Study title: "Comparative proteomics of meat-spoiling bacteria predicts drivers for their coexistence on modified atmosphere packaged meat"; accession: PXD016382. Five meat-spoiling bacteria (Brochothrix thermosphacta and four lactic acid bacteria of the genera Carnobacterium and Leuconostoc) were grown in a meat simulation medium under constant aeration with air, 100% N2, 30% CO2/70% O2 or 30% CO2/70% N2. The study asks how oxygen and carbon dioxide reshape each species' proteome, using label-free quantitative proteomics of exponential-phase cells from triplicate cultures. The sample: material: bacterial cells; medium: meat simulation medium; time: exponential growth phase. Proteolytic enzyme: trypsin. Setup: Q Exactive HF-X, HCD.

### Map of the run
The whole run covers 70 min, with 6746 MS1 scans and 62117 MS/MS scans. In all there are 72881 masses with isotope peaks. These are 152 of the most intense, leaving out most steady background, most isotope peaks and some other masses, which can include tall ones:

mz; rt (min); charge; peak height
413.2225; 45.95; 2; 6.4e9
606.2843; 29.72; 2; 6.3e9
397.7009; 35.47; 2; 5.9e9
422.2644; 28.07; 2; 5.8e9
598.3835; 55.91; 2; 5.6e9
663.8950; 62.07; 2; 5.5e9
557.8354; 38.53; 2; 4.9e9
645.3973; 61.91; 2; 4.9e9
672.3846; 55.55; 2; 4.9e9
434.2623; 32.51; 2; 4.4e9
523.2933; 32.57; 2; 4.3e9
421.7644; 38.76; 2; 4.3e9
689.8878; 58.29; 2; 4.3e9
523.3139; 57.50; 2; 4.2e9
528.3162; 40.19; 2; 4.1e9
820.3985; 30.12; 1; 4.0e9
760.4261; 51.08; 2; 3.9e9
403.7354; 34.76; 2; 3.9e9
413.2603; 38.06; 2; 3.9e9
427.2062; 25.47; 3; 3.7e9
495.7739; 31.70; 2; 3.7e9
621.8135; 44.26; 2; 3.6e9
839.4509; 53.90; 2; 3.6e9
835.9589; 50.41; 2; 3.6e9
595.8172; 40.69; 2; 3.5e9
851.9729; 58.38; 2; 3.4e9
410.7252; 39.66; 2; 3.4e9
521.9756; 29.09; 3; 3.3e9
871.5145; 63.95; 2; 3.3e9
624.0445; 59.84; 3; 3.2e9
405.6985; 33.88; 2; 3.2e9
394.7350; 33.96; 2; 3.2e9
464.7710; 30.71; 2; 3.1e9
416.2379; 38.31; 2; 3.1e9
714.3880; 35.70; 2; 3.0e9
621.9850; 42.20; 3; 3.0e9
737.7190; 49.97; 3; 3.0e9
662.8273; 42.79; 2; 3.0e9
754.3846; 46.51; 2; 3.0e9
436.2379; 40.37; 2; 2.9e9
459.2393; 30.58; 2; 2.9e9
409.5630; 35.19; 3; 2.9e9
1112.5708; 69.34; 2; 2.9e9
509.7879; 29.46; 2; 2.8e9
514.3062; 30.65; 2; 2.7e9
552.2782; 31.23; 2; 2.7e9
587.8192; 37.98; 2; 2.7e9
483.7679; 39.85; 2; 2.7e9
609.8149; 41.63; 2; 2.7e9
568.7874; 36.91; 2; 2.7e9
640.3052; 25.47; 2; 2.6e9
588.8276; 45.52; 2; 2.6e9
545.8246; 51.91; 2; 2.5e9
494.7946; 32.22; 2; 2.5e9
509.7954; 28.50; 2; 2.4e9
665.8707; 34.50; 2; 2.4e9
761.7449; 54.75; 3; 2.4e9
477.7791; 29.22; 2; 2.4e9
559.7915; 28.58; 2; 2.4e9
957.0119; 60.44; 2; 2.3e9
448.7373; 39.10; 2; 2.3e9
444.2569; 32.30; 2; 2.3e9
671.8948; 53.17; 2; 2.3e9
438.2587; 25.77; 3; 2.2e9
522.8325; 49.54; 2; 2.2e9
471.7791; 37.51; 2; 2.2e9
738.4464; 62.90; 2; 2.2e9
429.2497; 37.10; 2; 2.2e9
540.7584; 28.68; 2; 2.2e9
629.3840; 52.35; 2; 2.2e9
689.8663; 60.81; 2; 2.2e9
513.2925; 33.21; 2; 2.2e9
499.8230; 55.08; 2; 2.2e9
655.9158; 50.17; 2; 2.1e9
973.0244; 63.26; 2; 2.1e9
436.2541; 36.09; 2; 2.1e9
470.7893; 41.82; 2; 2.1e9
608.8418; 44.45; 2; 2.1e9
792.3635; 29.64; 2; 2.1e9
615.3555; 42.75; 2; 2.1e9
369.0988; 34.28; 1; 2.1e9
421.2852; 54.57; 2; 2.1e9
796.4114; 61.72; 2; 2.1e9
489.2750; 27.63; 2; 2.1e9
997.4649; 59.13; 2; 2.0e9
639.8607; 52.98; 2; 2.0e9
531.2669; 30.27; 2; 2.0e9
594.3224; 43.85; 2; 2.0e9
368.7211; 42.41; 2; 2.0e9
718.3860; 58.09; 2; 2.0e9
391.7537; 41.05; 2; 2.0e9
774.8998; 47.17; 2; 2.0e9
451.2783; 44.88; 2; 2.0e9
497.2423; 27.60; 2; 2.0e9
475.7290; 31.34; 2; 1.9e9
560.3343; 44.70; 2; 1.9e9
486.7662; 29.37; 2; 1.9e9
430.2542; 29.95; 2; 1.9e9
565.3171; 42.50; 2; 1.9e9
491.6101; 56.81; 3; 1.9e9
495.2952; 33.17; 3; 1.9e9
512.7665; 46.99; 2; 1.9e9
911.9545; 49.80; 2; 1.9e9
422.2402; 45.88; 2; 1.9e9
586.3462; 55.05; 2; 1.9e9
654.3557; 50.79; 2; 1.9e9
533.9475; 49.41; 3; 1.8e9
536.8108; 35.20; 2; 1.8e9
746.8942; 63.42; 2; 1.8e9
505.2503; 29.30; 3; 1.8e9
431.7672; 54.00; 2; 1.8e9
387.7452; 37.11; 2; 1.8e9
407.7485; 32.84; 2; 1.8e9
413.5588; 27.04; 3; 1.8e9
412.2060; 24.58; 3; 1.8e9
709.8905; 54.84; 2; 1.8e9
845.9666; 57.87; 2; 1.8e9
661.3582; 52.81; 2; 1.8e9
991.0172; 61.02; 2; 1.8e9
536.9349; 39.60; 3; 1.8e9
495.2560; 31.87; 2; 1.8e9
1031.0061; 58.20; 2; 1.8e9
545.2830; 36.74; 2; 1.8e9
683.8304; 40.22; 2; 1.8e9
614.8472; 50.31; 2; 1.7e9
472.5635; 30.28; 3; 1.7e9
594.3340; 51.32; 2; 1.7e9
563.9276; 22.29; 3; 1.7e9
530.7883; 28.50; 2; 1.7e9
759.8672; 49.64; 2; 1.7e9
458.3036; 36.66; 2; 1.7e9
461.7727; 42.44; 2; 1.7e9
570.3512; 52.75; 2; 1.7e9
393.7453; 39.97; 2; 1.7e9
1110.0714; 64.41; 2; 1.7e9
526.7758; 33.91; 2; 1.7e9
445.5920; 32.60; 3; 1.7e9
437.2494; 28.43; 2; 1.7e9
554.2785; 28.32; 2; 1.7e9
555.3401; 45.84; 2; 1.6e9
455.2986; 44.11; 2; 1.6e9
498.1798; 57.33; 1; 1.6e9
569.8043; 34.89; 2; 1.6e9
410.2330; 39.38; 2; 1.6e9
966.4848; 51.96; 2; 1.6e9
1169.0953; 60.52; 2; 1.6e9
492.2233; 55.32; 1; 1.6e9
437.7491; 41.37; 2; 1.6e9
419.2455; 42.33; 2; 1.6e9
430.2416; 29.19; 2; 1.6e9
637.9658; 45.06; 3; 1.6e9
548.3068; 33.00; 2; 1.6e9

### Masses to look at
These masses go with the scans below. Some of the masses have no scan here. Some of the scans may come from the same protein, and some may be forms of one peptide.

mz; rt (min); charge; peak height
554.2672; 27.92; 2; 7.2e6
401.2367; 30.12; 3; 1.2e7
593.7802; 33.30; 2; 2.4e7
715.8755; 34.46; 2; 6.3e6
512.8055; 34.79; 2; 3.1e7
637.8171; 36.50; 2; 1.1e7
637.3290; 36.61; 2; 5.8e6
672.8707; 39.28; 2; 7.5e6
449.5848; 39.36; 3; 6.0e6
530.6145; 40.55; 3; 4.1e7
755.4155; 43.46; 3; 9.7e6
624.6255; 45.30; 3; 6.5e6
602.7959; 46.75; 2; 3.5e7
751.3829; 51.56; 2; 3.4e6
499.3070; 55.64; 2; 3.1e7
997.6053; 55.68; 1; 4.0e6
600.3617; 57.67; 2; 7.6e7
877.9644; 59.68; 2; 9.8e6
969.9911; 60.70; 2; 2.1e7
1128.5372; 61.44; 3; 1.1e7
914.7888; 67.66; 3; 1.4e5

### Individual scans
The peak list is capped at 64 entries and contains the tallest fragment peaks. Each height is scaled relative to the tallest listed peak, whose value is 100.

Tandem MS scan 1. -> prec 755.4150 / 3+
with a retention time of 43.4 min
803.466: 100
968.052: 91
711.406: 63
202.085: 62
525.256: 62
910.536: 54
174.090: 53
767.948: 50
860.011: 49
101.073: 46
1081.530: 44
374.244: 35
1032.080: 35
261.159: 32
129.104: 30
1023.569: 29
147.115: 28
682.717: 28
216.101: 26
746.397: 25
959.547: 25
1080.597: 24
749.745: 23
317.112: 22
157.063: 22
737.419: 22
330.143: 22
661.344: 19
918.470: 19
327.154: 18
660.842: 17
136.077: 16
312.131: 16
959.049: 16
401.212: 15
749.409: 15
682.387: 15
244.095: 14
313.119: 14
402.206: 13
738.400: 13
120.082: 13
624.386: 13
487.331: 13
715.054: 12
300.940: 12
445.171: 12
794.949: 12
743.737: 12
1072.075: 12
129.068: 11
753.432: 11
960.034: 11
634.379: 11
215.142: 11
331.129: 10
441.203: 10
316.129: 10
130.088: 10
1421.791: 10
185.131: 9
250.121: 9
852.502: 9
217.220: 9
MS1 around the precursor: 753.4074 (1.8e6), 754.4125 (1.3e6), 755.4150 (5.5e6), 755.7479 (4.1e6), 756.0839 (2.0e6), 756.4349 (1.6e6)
Peak assignments: y1 = 147.115 | y2 = 261.159 | y3 = 374.244 | y4 = 487.331 | y5 = 624.386 | y6 = 753.432 | y7 = 852.502 | y12 = 1421.791 | y12^2+ = 711.406 | y13^2+ = 767.948 | y14^2+ = 803.466 | y15^2+ = 860.011 | y16^2+ = 910.536 | y17^2+ = 968.052 | y18^2+ = 1032.080 | b2 = 202.085 | b3 = 330.143 | b4 = 445.171 | y1-H2O = 129.104 | y1-NH3 = 130.088 | y14-NH3^2+ = 794.949 | y17-H2O^2+ = 959.049 | y18-NH3^2+ = 1023.569 | b3-H2O = 312.131 | b3-NH3 = 313.119 | a2 = 174.090 | p-H2O^3+ = 749.409 | p-NH3^3+ = 749.745 | int LA = 185.131 | int TL = 215.142 | int SQ = 216.101 | int QD = 244.095 | int SQD = 331.129 | int DTLA = 401.212 | immonium Q = 101.073 | y17-H2O^2+ M+1 = 959.547
Best match: NSQDTLAIAQQNKVEHILNK (99%)

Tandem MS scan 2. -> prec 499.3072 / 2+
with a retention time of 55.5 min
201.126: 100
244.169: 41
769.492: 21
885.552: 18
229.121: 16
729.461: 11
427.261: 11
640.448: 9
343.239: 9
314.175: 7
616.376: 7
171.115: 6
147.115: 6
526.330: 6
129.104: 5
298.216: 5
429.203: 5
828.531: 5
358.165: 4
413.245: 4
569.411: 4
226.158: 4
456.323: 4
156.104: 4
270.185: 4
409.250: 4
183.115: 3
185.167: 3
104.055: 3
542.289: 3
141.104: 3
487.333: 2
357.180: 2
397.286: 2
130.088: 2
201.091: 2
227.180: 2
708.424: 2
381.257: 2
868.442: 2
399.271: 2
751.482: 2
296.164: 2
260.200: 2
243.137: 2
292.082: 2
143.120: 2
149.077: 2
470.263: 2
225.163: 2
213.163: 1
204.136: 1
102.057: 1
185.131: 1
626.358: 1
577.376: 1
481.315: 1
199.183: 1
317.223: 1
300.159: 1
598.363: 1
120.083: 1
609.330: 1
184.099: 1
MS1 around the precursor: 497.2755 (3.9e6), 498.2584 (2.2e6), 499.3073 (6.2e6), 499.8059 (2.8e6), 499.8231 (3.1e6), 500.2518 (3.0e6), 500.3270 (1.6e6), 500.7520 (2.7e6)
Peak assignments: y1 = 147.115 | y2 = 244.169 | y3 = 343.239 | y4 = 456.323 | y5 = 569.411 | y6 = 640.448 | y7 = 769.492 | b2 = 229.121 | b3 = 358.165 | b4 = 429.203 | b5 = 542.289 | y1-H2O = 129.104 | y1-NH3 = 130.088 | y2-H2O = 226.158 | y7-H2O = 751.482 | a2 = 201.126 | int AL = 185.131 | int LV-CO = 185.167 | int LL-CO = 199.183 | int EA = 201.091 | int LV = 213.163 | int LL = 227.180 | int IE = 243.137 | int IEA-H2O = 296.164 | int ALL = 298.216 | int IEA = 314.175 | int ALLV = 397.286 | int IEAL = 427.261 | immonium E = 102.057
Best match: DIEALLVPK (99%)
Probable co-eluting peptide: IGVIENLLK (2+), giving b2 = 171.115 | y2 = 260.200 | b3 = 270.185 | y4 = 487.333 | y5 = 616.376 | b6 = 626.358 | y6 = 729.461 | y7 = 828.531 | y8 = 885.552

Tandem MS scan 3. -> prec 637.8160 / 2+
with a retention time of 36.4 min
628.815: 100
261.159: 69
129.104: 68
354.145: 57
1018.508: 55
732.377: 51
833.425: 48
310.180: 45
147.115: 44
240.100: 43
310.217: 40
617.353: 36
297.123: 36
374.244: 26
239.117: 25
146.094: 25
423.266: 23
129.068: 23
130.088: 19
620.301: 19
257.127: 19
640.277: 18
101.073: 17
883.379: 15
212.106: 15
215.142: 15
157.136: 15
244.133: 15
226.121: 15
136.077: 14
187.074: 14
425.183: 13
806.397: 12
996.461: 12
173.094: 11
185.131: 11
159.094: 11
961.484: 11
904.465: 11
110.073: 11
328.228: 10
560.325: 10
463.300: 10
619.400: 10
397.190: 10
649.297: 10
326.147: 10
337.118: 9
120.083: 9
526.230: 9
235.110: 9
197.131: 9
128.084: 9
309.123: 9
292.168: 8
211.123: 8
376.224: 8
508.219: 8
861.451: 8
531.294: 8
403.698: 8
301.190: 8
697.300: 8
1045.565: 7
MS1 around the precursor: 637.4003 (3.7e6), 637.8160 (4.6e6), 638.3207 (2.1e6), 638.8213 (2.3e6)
Peak assignments: y1 = 147.115 | y2 = 261.159 | y3 = 374.244 | y4 = 560.325 | y5 = 617.353 | y6 = 732.377 | y7 = 833.425 | y8 = 904.465 | y9 = 961.484 | y10 = 1018.508 | b2 = 257.127 | y1-H2O = 129.104 | y1-NH3 = 130.088 | y2-NH3 = 244.133 | b2-H2O = 239.117 | b2-NH3 = 240.100 | b3-NH3 = 297.123 | b4-NH3 = 354.145 | b5-NH3 = 425.183 | b6-NH3 = 526.230 | b7-H2O = 640.277 | b8-H2O = 697.300 | b9-H2O = 883.379 | b10-H2O = 996.461 | a1 = 101.073 | p-H2O^2+ = 628.815 | int GA = 129.068 | int AT = 173.094 | immonium W = 159.094
Best match: QQGGATN(+0.98)GWLNK (99%)

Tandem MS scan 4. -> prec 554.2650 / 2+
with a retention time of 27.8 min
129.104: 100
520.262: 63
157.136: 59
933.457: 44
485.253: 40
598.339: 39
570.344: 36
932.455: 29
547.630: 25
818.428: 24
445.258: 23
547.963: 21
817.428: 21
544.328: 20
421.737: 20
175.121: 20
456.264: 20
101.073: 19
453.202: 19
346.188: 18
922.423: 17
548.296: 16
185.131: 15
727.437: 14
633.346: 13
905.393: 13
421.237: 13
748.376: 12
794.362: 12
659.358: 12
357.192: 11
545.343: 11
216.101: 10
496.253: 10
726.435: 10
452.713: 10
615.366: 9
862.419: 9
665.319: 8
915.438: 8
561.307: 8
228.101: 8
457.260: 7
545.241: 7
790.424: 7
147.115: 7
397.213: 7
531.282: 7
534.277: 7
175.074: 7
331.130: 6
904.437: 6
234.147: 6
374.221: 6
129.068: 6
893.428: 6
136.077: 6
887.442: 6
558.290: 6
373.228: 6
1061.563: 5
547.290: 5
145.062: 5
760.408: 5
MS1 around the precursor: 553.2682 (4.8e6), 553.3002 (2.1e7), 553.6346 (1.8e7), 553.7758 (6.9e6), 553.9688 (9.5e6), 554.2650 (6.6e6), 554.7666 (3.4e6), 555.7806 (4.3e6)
Peak assignments: y1 = 175.121 | y4 = 520.262 | y5 = 633.346 | y6 = 748.376 | y7 = 862.419 | b2 = 145.062 | y4-CH4SO = 456.264 | b3-H2O = 228.101
Best match: GSTNDLPM(+15.99)TR (90%)

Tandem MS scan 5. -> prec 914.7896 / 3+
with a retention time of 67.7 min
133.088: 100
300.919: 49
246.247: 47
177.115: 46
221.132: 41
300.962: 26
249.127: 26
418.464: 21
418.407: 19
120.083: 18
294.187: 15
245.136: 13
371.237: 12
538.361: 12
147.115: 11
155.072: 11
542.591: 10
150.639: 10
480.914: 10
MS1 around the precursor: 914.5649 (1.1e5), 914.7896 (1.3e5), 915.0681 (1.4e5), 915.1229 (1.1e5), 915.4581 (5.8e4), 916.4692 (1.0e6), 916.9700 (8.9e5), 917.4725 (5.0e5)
Peak assignments: -
Best match: no confident match

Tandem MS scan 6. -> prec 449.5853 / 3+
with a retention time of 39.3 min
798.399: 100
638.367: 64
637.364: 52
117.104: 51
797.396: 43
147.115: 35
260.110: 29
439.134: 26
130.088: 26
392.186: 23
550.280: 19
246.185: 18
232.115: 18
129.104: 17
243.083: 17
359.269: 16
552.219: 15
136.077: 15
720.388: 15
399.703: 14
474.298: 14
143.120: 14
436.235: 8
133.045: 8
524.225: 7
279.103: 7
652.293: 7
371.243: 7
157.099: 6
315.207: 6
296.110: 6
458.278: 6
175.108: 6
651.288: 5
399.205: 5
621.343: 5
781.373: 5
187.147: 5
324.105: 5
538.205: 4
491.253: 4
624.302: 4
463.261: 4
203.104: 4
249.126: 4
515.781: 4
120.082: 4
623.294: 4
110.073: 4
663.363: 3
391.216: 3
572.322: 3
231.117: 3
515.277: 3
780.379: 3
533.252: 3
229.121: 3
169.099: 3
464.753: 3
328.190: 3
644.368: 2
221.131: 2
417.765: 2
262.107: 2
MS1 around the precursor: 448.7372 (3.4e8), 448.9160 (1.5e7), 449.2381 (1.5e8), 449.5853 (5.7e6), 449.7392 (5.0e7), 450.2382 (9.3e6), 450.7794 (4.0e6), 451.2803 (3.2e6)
Peak assignments: y1 = 147.115 | y3 = 315.207 | y6 = 644.368 | y7^2+ = 391.216 | y8^2+ = 464.753 | y9^2+ = 515.277 | b2 = 203.104 | y1-H2O = 129.104 | y1-NH3 = 130.088 | a2 = 175.108 | immonium H = 110.073 | immonium F = 120.082 | y9^2+ M+1 = 515.781
Best match: TTITFHESIPAK via the M+2 peak (90%)

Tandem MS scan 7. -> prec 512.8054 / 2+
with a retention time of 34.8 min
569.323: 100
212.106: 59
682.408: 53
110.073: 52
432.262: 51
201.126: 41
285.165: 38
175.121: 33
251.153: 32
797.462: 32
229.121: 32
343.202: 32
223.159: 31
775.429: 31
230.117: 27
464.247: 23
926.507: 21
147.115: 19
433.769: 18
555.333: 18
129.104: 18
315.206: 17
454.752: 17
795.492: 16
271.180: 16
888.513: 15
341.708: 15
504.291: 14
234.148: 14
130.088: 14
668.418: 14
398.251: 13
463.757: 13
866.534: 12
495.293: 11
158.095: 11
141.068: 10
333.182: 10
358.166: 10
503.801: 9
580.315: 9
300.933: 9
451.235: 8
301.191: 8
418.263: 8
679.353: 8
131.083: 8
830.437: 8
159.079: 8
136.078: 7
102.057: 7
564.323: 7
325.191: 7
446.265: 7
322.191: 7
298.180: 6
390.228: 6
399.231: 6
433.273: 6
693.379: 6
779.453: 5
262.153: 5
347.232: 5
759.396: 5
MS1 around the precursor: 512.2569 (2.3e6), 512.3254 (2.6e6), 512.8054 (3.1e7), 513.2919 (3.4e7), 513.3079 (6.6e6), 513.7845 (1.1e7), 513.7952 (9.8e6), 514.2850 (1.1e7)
Peak assignments: y1 = 175.121 | y2 = 262.153 | y4 = 432.262 | y5 = 569.323 | y5^2+ = 285.165 | y6 = 682.408 | y6^2+ = 341.708 | y7 = 795.492 | y7^2+ = 398.251 | y8 = 866.534 | y8^2+ = 433.769 | b2 = 159.079 | b3 = 230.117 | b4 = 343.202 | y1-NH3 = 158.095 | b2-H2O = 141.068 | b3-H2O = 212.106 | b4-H2O = 325.191 | a2 = 131.083 | a4 = 315.206 | p-H2O^2+ = 503.801 | p-NH3^2+ = 504.291 | int IS = 201.126 | immonium H = 110.073
Best match: GTALIHGISR (99%)
Probable co-eluting peptide: HLTEVLGEK (2+), giving y1 = 147.115 | b2 = 251.153 | y3 = 333.182 | y4 = 446.265 | b5 = 580.315 | y7 = 775.429 | y8 = 888.513

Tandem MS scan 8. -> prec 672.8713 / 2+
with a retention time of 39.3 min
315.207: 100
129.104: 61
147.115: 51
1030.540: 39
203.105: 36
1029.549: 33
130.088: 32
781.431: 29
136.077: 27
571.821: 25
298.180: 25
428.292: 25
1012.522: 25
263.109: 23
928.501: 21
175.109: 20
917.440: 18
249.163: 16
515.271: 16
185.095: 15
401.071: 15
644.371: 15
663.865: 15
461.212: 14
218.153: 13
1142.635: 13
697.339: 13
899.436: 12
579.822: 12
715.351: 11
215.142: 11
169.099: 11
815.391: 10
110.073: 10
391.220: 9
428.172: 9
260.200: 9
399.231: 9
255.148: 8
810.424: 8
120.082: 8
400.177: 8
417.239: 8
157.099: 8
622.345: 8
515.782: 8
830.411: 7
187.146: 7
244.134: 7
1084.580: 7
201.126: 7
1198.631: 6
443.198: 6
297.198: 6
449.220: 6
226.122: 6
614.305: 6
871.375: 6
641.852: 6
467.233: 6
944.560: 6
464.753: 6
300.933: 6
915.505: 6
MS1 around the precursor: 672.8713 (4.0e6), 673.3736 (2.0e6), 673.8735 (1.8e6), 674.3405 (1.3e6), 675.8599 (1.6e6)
Peak assignments: y1 = 147.115 | y2 = 218.153 | y3 = 315.207 | y4 = 428.292 | y6 = 644.371 | y7 = 781.431 | y7^2+ = 391.220 | y8 = 928.501 | y8^2+ = 464.753 | y9 = 1029.549 | y10 = 1142.635 | y10^2+ = 571.821 | y11^2+ = 622.345 | b2 = 203.105 | b4 = 417.239 | b7 = 830.411 | b8 = 917.440 | b9 = 1030.540 | b11 = 1198.631 | y1-H2O = 129.104 | y1-NH3 = 130.088 | y2-NH3 = 201.126 | y3-H2O = 297.198 | b2-H2O = 185.095 | b3-H2O = 298.180 | b4-H2O = 399.231 | b8-H2O = 899.436 | b9-H2O = 1012.522 | a2 = 175.109 | p-H2O^2+ = 663.865 | int PA = 169.099 | int TI-CO = 187.146 | int TI = 215.142 | int HESI = 467.233 | immonium H = 110.073 | immonium F = 120.082
Best match: TTITFHESIPAK (99%)

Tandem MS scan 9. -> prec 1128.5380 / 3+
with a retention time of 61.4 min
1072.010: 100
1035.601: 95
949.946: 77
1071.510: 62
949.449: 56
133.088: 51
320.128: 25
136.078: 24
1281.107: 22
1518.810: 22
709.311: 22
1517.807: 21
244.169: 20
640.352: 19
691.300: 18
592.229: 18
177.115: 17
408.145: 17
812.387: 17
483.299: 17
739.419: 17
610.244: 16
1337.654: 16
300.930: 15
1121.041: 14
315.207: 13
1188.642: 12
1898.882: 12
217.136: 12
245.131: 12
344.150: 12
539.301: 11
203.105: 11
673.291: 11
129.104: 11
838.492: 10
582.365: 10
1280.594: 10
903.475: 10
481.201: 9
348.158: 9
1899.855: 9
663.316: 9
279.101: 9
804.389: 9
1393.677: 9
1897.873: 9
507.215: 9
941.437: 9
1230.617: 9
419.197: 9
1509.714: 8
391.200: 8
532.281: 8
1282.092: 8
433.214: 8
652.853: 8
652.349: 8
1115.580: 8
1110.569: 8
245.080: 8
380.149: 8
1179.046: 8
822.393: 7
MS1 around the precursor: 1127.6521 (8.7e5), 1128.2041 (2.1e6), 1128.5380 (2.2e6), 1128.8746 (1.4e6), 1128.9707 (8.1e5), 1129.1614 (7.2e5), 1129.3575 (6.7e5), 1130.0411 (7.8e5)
Peak assignments: y2 = 244.169 | y3 = 315.207 | y5 = 539.301 | y6 = 640.352 | y7 = 739.419 | y8 = 838.492 | y10 = 1115.580 | y11 = 1230.617 | y12 = 1393.677 | y16 = 1897.873 | y16^2+ = 949.449 | y18^2+ = 1071.510 | y19^2+ = 1121.041 | y22^2+ = 1280.594 | b2 = 203.105 | b4 = 481.201 | b5 = 610.244 | b6 = 709.311 | b7 = 822.393 | b12 = 1337.654 | y1-H2O = 129.104 | b3-H2O = 348.158 | b5-H2O = 592.229 | b6-H2O = 691.300 | b7-H2O = 804.389 | int GFD = 320.128 | int DEV = 344.150 | int TYD = 380.149 | int YDE = 408.145 | int GFDV = 419.197 | int LGFD = 433.214 | int YDEV = 507.215 | immonium Y = 136.078 | y16^2+ M+1 = 949.946 | y18^2+ M+1 = 1072.010 | y16 M+1 = 1898.882
Best match: TTYDEVLGFDVPFPYEDYDNYVVTSHAPK via the M+2 peak (85%); something else (15%)

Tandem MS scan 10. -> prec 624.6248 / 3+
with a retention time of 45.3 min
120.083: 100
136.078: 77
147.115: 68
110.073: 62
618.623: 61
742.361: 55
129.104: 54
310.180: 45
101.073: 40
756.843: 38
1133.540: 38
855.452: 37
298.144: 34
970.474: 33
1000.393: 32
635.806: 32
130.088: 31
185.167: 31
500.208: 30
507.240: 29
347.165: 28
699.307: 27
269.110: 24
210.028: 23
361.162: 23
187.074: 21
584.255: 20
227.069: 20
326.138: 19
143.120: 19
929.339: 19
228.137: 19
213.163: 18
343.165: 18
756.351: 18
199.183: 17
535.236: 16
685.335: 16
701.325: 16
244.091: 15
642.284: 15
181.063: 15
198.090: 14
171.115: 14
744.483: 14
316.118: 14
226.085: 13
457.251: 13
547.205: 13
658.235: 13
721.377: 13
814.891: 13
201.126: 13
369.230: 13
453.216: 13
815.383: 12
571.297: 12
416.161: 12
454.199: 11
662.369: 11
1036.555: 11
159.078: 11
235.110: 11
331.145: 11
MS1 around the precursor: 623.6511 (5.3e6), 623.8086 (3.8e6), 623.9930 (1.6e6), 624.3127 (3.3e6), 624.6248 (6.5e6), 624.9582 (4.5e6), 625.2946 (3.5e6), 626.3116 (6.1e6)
Peak assignments: y1 = 147.115 | y2 = 310.180 | y3 = 457.251 | y4 = 571.297 | y5 = 685.335 | y6 = 742.361 | y7 = 855.452 | y8 = 970.474 | y9 = 1133.540 | y10^2+ = 635.806 | y11^2+ = 701.325 | y13^2+ = 814.891 | b3 = 343.165 | y1-H2O = 129.104 | y1-NH3 = 130.088 | y12-H2O^2+ = 756.351 | y12-NH3^2+ = 756.843 | b2-H2O = 226.085 | b2-NH3 = 227.069 | b3-NH3 = 326.138 | b4-H2O = 453.216 | b4-NH3 = 454.199 | b5-H2O = 584.255 | b6-H2O^2+ = 361.162 | b8-NH3 = 1000.393 | b8-H2O^2+ = 500.208 | b11-H2O^2+ = 642.284 | b12-H2O^2+ = 699.307 | a1 = 101.073 | p-H2O^3+ = 618.623 | int LG-CO = 143.120 | int LG = 171.115 | int VQ = 228.137 | int MH = 269.110 | int HYD = 416.161 | int MHYD = 547.205 | immonium H = 110.073 | immonium F = 120.083 | immonium Y = 136.078
Best match: QDVQMHYDLGNNFYK (99%)

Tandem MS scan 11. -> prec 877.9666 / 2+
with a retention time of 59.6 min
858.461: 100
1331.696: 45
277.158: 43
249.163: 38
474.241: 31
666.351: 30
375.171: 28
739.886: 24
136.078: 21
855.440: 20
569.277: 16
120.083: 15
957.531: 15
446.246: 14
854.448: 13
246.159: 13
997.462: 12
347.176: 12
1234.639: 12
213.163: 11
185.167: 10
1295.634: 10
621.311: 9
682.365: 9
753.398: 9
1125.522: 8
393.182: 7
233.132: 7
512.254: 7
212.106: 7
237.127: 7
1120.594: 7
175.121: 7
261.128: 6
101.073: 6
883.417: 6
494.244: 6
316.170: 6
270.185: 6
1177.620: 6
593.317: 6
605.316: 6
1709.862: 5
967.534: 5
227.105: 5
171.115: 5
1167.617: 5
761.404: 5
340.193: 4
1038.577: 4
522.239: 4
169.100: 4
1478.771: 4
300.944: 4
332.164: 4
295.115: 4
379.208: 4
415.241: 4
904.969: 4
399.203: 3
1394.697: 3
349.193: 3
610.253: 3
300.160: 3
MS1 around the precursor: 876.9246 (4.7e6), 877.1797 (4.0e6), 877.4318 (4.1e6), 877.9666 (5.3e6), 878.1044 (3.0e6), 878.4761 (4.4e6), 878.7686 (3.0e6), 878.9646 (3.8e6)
Peak assignments: y1 = 175.121 | y5 = 605.316 | y7 = 761.404 | y8 = 858.461 | y9 = 957.531 | y10 = 1120.594 | y11 = 1177.620 | y12 = 1234.639 | y13 = 1331.696 | y13^2+ = 666.351 | y14 = 1478.771 | y14^2+ = 739.886 | b2 = 277.158 | a2 = 249.163 | int VA = 171.115 | int PGG = 212.106 | int VAE = 300.160 | int PGGY = 375.171 | int IFPG = 415.241 | int PGGYV = 474.241 | immonium F = 120.083 | immonium Y = 136.078
Best match: YIFPGGYVPGVAEMVR (99%)

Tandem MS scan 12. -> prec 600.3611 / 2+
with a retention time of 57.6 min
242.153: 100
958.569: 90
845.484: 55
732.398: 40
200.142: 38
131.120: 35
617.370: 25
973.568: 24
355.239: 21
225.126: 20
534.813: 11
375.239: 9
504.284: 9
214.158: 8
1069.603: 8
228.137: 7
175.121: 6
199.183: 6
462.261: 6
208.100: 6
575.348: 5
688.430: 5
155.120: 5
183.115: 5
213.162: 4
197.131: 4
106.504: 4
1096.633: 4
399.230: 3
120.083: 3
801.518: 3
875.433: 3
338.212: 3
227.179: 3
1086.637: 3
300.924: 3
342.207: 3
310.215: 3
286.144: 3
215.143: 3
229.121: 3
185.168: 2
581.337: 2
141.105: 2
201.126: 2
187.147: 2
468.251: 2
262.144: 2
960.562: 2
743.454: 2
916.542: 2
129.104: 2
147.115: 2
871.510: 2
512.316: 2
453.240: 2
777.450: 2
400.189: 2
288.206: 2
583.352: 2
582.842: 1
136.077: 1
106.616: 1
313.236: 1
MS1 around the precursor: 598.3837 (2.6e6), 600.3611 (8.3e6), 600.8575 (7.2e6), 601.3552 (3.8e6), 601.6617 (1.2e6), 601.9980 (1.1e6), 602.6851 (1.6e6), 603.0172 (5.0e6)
Peak assignments: y1 = 175.121 | y2 = 288.206 | y3 = 375.239 | y4 = 504.284 | y5 = 617.370 | y6 = 732.398 | y7 = 845.484 | y8 = 958.569 | y9 = 1086.637 | b2 = 242.153 | b3 = 355.239 | b5 = 583.352 | y9-NH3 = 1069.603 | y9-H2O^2+ = 534.813 | b2-NH3 = 225.126 | b3-NH3 = 338.212 | a2 = 214.158 | int SL-H2O = 183.115 | int II-CO = 199.183 | int SL = 201.126 | int II = 227.179 | int ID = 229.121 | int IID = 342.207
Best match: LQIIDLESLR (65%); LQLIDLESLR (30%)
Probable co-eluting peptide: NIGDIIISIDK (2+), giving y1 = 147.115 | b2 = 228.137 | y2 = 262.144 | b4 = 400.189 | y4 = 462.261 | y5 = 575.348 | y6 = 688.430 | y7 = 801.518 | y8 = 916.542 | y9 = 973.568

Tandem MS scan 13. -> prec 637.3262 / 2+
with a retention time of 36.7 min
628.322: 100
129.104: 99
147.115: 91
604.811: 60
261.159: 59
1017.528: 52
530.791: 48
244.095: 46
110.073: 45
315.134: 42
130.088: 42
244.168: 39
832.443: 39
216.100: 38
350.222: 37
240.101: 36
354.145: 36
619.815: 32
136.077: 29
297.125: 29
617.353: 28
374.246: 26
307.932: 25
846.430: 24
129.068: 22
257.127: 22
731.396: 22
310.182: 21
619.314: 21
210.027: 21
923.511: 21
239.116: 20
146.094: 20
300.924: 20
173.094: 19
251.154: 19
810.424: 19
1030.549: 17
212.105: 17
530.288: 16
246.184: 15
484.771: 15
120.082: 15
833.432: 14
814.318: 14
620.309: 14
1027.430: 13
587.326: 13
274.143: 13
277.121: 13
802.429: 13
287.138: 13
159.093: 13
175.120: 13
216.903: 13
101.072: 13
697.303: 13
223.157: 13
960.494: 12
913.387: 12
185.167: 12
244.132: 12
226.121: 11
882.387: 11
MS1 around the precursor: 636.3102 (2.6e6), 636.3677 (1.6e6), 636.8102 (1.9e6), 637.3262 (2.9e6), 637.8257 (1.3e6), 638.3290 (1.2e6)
Relative to scan 3, this peptide measures about 0.98 Da lighter. Recurring here: that scan's b2, y1, y2, y3 and y5. Moved by the same mass: that scan's y6 to 731.396, y7 to 832.443, y9 to 960.494, y10 to 1017.528.
Peak assignments: y1 = 147.115 | y2 = 261.159 | y3 = 374.246 | y5 = 617.353 | y6 = 731.396 | y7 = 832.443 | y9 = 960.494 | y10 = 1017.528 | b2 = 257.127 | y1-H2O = 129.104 | y1-NH3 = 130.088 | y2-NH3 = 244.132 | b2-H2O = 239.116 | b2-NH3 = 240.101 | b3-NH3 = 297.125 | b4-NH3 = 354.145 | b8-NH3 = 697.303 | b9-H2O = 882.387 | a1 = 101.072 | p-H2O^2+ = 628.322 | int ATN = 287.138 | immonium W = 159.093
Best match: QQGGATNGWLNK (99%)

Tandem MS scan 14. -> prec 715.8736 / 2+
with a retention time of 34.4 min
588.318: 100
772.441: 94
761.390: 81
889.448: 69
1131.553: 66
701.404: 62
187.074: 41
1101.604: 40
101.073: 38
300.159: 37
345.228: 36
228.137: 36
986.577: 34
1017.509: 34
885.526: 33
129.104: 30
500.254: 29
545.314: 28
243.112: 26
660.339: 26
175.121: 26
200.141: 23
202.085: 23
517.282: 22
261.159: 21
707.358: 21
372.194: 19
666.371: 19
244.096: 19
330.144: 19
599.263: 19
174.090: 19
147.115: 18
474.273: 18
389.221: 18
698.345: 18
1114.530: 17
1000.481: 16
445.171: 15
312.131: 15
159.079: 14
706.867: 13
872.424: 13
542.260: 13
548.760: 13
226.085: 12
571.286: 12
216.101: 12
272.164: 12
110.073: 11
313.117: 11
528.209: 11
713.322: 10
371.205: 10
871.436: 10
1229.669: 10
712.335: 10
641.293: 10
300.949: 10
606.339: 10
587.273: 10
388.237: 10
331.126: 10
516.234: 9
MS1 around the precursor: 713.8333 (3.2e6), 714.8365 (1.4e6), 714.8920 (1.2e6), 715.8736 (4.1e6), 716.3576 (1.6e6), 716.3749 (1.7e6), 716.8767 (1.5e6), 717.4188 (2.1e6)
Against scan 1, this peptide measures about 833.49 Da lighter. The peaks in common include that scan's b2, b3, b4, y1 and y2.
Peak assignments: y1 = 147.115 | y2 = 261.159 | y3 = 389.221 | y4 = 517.282 | y5 = 588.318 | y6 = 701.404 | y7 = 772.441 | y8 = 885.526 | y9 = 986.577 | y10 = 1101.604 | y11 = 1229.669 | b2 = 202.085 | b3 = 330.144 | b4 = 445.171 | y1-H2O = 129.104 | y3-NH3 = 372.194 | y4-NH3 = 500.254 | y5-NH3 = 571.286 | b3-H2O = 312.131 | b3-NH3 = 313.117 | b5-H2O = 528.209 | b6-H2O = 641.293 | b7-H2O = 712.335 | b7-NH3 = 713.322 | a2 = 174.090 | p-H2O^2+ = 706.867 | p-NH3^2+ = 707.358 | int SQ = 216.101 | int QN = 243.112 | int QD = 244.096 | immonium Q = 101.073
Best match: NSQDTLAIAQQNK (99%)
Probable co-eluting peptide: DAINQQTDAEGLR (2+), giving y1 = 175.121 | b2 = 187.074 | b3 = 300.159 | y3 = 345.228 | y4 = 474.273 | y5 = 545.314 | y6 = 660.339 | y7 = 761.390 | y8 = 889.448 | y9 = 1017.509 | y10 = 1131.553

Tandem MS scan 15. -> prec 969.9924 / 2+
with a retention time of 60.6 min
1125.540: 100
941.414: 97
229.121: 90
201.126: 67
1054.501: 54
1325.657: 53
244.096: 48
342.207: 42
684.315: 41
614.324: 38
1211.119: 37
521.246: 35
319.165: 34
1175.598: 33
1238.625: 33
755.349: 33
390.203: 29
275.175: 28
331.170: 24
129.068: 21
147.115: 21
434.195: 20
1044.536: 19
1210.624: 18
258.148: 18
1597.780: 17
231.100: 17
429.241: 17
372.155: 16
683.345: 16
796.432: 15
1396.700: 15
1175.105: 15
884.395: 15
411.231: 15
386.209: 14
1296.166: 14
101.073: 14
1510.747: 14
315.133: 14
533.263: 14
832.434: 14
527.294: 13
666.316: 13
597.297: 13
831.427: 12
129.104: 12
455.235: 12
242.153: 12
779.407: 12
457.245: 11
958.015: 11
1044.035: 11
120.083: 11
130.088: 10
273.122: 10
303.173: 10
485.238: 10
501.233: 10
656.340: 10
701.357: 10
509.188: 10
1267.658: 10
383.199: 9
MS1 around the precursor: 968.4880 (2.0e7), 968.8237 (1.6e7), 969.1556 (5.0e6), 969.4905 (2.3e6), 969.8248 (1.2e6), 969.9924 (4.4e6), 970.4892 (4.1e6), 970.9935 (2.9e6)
Peak assignments: y1 = 147.115 | y2 = 275.175 | y3 = 390.203 | y4 = 521.246 | y5 = 684.315 | y6 = 755.349 | y7 = 884.395 | y8 = 941.414 | y9 = 1054.501 | y10 = 1125.540 | y11 = 1238.625 | y12 = 1325.657 | y13 = 1396.700 | y14 = 1510.747 | y15 = 1597.780 | b2 = 229.121 | b3 = 342.207 | b4 = 429.241 | b6 = 614.324 | b7 = 701.357 | y1-H2O = 129.104 | y1-NH3 = 130.088 | y2-NH3 = 258.148 | b4-H2O = 411.231 | b6-NH3 = 597.297 | b7-H2O = 683.345 | b8-H2O = 796.432 | a2 = 201.126 | int ALG = 242.153 | int DQ = 244.096 | int SNA = 273.122 | int LSNA = 386.209 | immonium Q = 101.073
Best match: DILSNASIALGEAYMDQK (99%)

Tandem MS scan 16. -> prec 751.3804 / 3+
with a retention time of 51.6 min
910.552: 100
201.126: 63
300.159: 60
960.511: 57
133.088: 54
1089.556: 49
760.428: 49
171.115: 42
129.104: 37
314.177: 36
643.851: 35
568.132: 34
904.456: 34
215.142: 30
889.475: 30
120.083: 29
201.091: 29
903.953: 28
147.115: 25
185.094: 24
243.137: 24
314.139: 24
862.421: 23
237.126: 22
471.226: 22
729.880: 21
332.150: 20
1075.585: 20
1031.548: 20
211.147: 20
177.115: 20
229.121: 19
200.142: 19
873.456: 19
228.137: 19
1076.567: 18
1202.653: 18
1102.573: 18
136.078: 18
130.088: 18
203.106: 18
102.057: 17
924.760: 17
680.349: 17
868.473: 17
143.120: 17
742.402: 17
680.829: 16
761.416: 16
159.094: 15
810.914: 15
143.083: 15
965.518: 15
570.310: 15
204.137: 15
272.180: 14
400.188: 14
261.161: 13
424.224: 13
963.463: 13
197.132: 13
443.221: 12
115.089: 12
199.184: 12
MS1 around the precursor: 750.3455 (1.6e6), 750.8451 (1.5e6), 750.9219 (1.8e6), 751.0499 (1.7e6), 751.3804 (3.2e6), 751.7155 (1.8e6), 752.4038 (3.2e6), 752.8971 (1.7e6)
Peak assignments: y1 = 147.115 | y13^2+ = 810.914 | y14^2+ = 903.953 | b2 = 203.106 | b3 = 332.150 | y1-H2O = 129.104 | y1-NH3 = 130.088 | y3-NH3^2+ = 200.142 | b2-H2O = 185.094 | b3-H2O = 314.139 | immonium E = 102.057 | immonium F = 120.083 | immonium W = 159.094 | y14^2+ M+1 = 904.456
Best match: TTEIWDENFNNQLTEIRK via the M+1 peak (85%); something else (15%)

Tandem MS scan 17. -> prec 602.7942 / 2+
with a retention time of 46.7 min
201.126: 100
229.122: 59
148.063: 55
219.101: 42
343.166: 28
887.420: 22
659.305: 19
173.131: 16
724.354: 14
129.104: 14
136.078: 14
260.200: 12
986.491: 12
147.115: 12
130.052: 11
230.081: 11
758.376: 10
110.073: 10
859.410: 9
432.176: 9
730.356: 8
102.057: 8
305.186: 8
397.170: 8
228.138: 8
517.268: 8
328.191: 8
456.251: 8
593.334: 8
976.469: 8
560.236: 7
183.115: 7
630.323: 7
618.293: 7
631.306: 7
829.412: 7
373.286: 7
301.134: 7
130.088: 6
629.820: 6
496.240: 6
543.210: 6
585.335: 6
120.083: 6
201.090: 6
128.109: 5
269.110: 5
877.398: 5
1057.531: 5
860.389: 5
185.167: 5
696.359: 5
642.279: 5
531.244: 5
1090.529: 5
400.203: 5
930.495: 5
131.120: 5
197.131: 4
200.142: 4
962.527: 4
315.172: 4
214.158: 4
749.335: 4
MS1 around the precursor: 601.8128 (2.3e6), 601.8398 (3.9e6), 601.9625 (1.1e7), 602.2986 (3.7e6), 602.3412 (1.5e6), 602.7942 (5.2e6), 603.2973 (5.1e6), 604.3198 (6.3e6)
Peak assignments: y1 = 148.063 | y2 = 219.101 | y5 = 618.293 | y6 = 749.335 | y7 = 877.398 | y8 = 976.469 | b2 = 229.122 | b3 = 328.191 | b4 = 456.251 | b6 = 724.354 | b7 = 887.420 | b8 = 986.491 | b9 = 1057.531 | y1-H2O = 130.052 | y2-H2O = 201.090 | a2 = 201.126 | a6 = 696.359 | int VQ-CO = 200.142 | int VQ = 228.138 | int MH = 269.110 | int HY = 301.134 | int QMH = 397.170 | int HYV = 400.203 | int MHY = 432.176 | int VQMH = 496.240 | int MHYV = 531.244 | int QMHY = 560.236 | immonium E = 102.057 | immonium H = 110.073 | immonium Y = 136.078
Best match: DLVQMHYVAE (99%)

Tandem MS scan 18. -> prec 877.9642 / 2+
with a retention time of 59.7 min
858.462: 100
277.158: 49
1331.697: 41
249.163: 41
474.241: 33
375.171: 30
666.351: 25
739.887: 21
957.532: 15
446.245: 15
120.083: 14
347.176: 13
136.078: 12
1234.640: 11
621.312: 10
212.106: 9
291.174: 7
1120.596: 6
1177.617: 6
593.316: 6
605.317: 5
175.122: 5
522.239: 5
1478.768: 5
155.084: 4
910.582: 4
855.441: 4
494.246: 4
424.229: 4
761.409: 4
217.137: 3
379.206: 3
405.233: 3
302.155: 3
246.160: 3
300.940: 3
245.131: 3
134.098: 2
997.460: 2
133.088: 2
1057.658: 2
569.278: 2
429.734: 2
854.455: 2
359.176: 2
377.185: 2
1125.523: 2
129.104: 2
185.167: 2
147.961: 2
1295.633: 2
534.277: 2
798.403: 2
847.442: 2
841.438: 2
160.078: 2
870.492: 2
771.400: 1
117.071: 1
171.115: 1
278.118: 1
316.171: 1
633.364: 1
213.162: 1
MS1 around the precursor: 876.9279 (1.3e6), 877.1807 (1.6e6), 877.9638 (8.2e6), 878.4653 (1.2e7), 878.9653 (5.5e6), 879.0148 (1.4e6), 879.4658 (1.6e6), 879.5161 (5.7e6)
The same precursor as scan 11 and at about the same time. Shared peaks include that scan's y9, y10, y11, y12, y13, y13^2+, y14 and y14^2+.
Peak assignments: y1 = 175.122 | y3 = 405.233 | y4 = 534.277 | y5 = 605.317 | y7 = 761.409 | y8 = 858.462 | y8^2+ = 429.734 | y9 = 957.532 | y10 = 1120.596 | y11 = 1177.617 | y12 = 1234.640 | y13 = 1331.697 | y13^2+ = 666.351 | y14 = 1478.768 | y14^2+ = 739.887 | b2 = 277.158 | b3 = 424.229 | y8-NH3 = 841.438 | a2 = 249.163 | int PG = 155.084 | int VA = 171.115 | int PGG = 212.106 | int FP-CO = 217.137 | int FP = 245.131 | int GGY = 278.118 | int FPG = 302.155 | int FPGG = 359.176 | int PGGY = 375.171 | int GGYV = 377.185 | int PGGYV = 474.241 | immonium F = 120.083 | immonium Y = 136.078
Best match: YIFPGGYVPGVAEMVR (99%)

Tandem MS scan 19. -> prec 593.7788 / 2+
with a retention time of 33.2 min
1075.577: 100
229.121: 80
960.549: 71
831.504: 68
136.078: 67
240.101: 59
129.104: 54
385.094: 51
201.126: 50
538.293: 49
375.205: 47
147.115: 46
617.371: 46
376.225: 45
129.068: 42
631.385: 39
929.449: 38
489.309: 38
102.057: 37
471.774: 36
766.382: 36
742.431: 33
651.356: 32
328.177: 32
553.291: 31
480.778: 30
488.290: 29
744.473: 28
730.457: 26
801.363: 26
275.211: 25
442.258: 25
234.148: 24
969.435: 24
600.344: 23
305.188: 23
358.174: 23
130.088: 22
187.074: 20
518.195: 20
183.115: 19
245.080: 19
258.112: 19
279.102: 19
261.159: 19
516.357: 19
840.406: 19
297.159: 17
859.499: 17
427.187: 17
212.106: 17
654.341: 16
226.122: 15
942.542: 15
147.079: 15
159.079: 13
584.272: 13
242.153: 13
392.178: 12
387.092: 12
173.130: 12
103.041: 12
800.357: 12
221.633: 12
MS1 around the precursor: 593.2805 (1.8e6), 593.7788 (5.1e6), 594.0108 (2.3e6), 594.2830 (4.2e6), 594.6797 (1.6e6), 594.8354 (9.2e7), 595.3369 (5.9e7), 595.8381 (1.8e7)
Peak assignments: y1 = 147.115 | y2 = 261.159 | y3 = 375.205 | y4 = 488.290 | y5 = 651.356 | y6 = 766.382 | y7 = 929.449 | b2 = 258.112 | y1-H2O = 129.104 | y1-NH3 = 130.088 | y3-NH3 = 358.174 | b2-H2O = 240.101 | b4-H2O = 518.195 | a1 = 102.057 | immonium Y = 136.078
Best match: EQYDYINNK (99%)

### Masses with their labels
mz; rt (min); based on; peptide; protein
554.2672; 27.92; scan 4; GSTNDLPM(+15.99)TR; Class I SAM-dependent methyltransferase (A0A2R7ZTL5)
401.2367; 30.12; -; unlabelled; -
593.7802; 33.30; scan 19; EQYDYINNK; Class I SAM-dependent methyltransferase (A0A2R7ZTL5)
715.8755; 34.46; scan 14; NSQDTLAIAQQNK; Class I SAM-dependent methyltransferase (A0A2R7ZTL5)
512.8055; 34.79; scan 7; GTALIHGISR; Class I SAM-dependent methyltransferase (A0A2R7ZTL5)
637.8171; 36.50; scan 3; QQGGATN(+0.98)GWLNK; Class I SAM-dependent methyltransferase (A0A2R7ZTL5)
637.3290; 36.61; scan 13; QQGGATNGWLNK; Class I SAM-dependent methyltransferase (A0A2R7ZTL5)
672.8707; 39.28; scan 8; TTITFHESIPAK; Class I SAM-dependent methyltransferase (A0A2R7ZTL5)
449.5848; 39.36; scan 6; TTITFHESIPAK via the M+2 peak; Class I SAM-dependent methyltransferase (A0A2R7ZTL5)
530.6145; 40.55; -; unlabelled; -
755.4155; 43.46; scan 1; NSQDTLAIAQQNKVEHILNK; Class I SAM-dependent methyltransferase (A0A2R7ZTL5)
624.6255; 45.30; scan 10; QDVQMHYDLGNNFYK; Class I SAM-dependent methyltransferase (A0A2R7ZTL5)
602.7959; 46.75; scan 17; DLVQMHYVAE; Dihydrofolate reductase family protein (A0AAW8RGM6)
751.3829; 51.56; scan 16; TTEIWDENFNNQLTEIRK via the M+1 peak; Class I SAM-dependent methyltransferase (A0A2R7ZTL5)
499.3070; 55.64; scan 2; DIEALLVPK; Class I SAM-dependent methyltransferase (A0A2R7ZTL5)
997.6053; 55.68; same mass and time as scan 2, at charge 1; DIEALLVPK; Class I SAM-dependent methyltransferase (A0A2R7ZTL5)
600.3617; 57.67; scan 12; LQIIDLESLR (I or L uncertain); Class I SAM-dependent methyltransferase (A0A2R7ZTL5)
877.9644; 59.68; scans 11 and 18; YIFPGGYVPGVAEMVR; Class I SAM-dependent methyltransferase (A0A2R7ZTL5)
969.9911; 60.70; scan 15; DILSNASIALGEAYMDQK; Class I SAM-dependent methyltransferase (A0A2R7ZTL5)
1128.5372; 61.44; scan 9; TTYDEVLGFDVPFPYEDYDNYVVTSHAPK via the M+2 peak; -
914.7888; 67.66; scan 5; unlabelled; -

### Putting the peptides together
- Scans 1, 2, 3, 4, 6, 7, 8, 10, 11, 12, 13, 14, 15, 16, 18 and 19: 13 peptides of Class I SAM-dependent methyltransferase (CKN69_03590, A0A2R7ZTL5). These scans cover residues 38-67, 110-124, 140-159, 198-206, 254-300, 307-316, 322-339 and 375-384 of its 389 residues.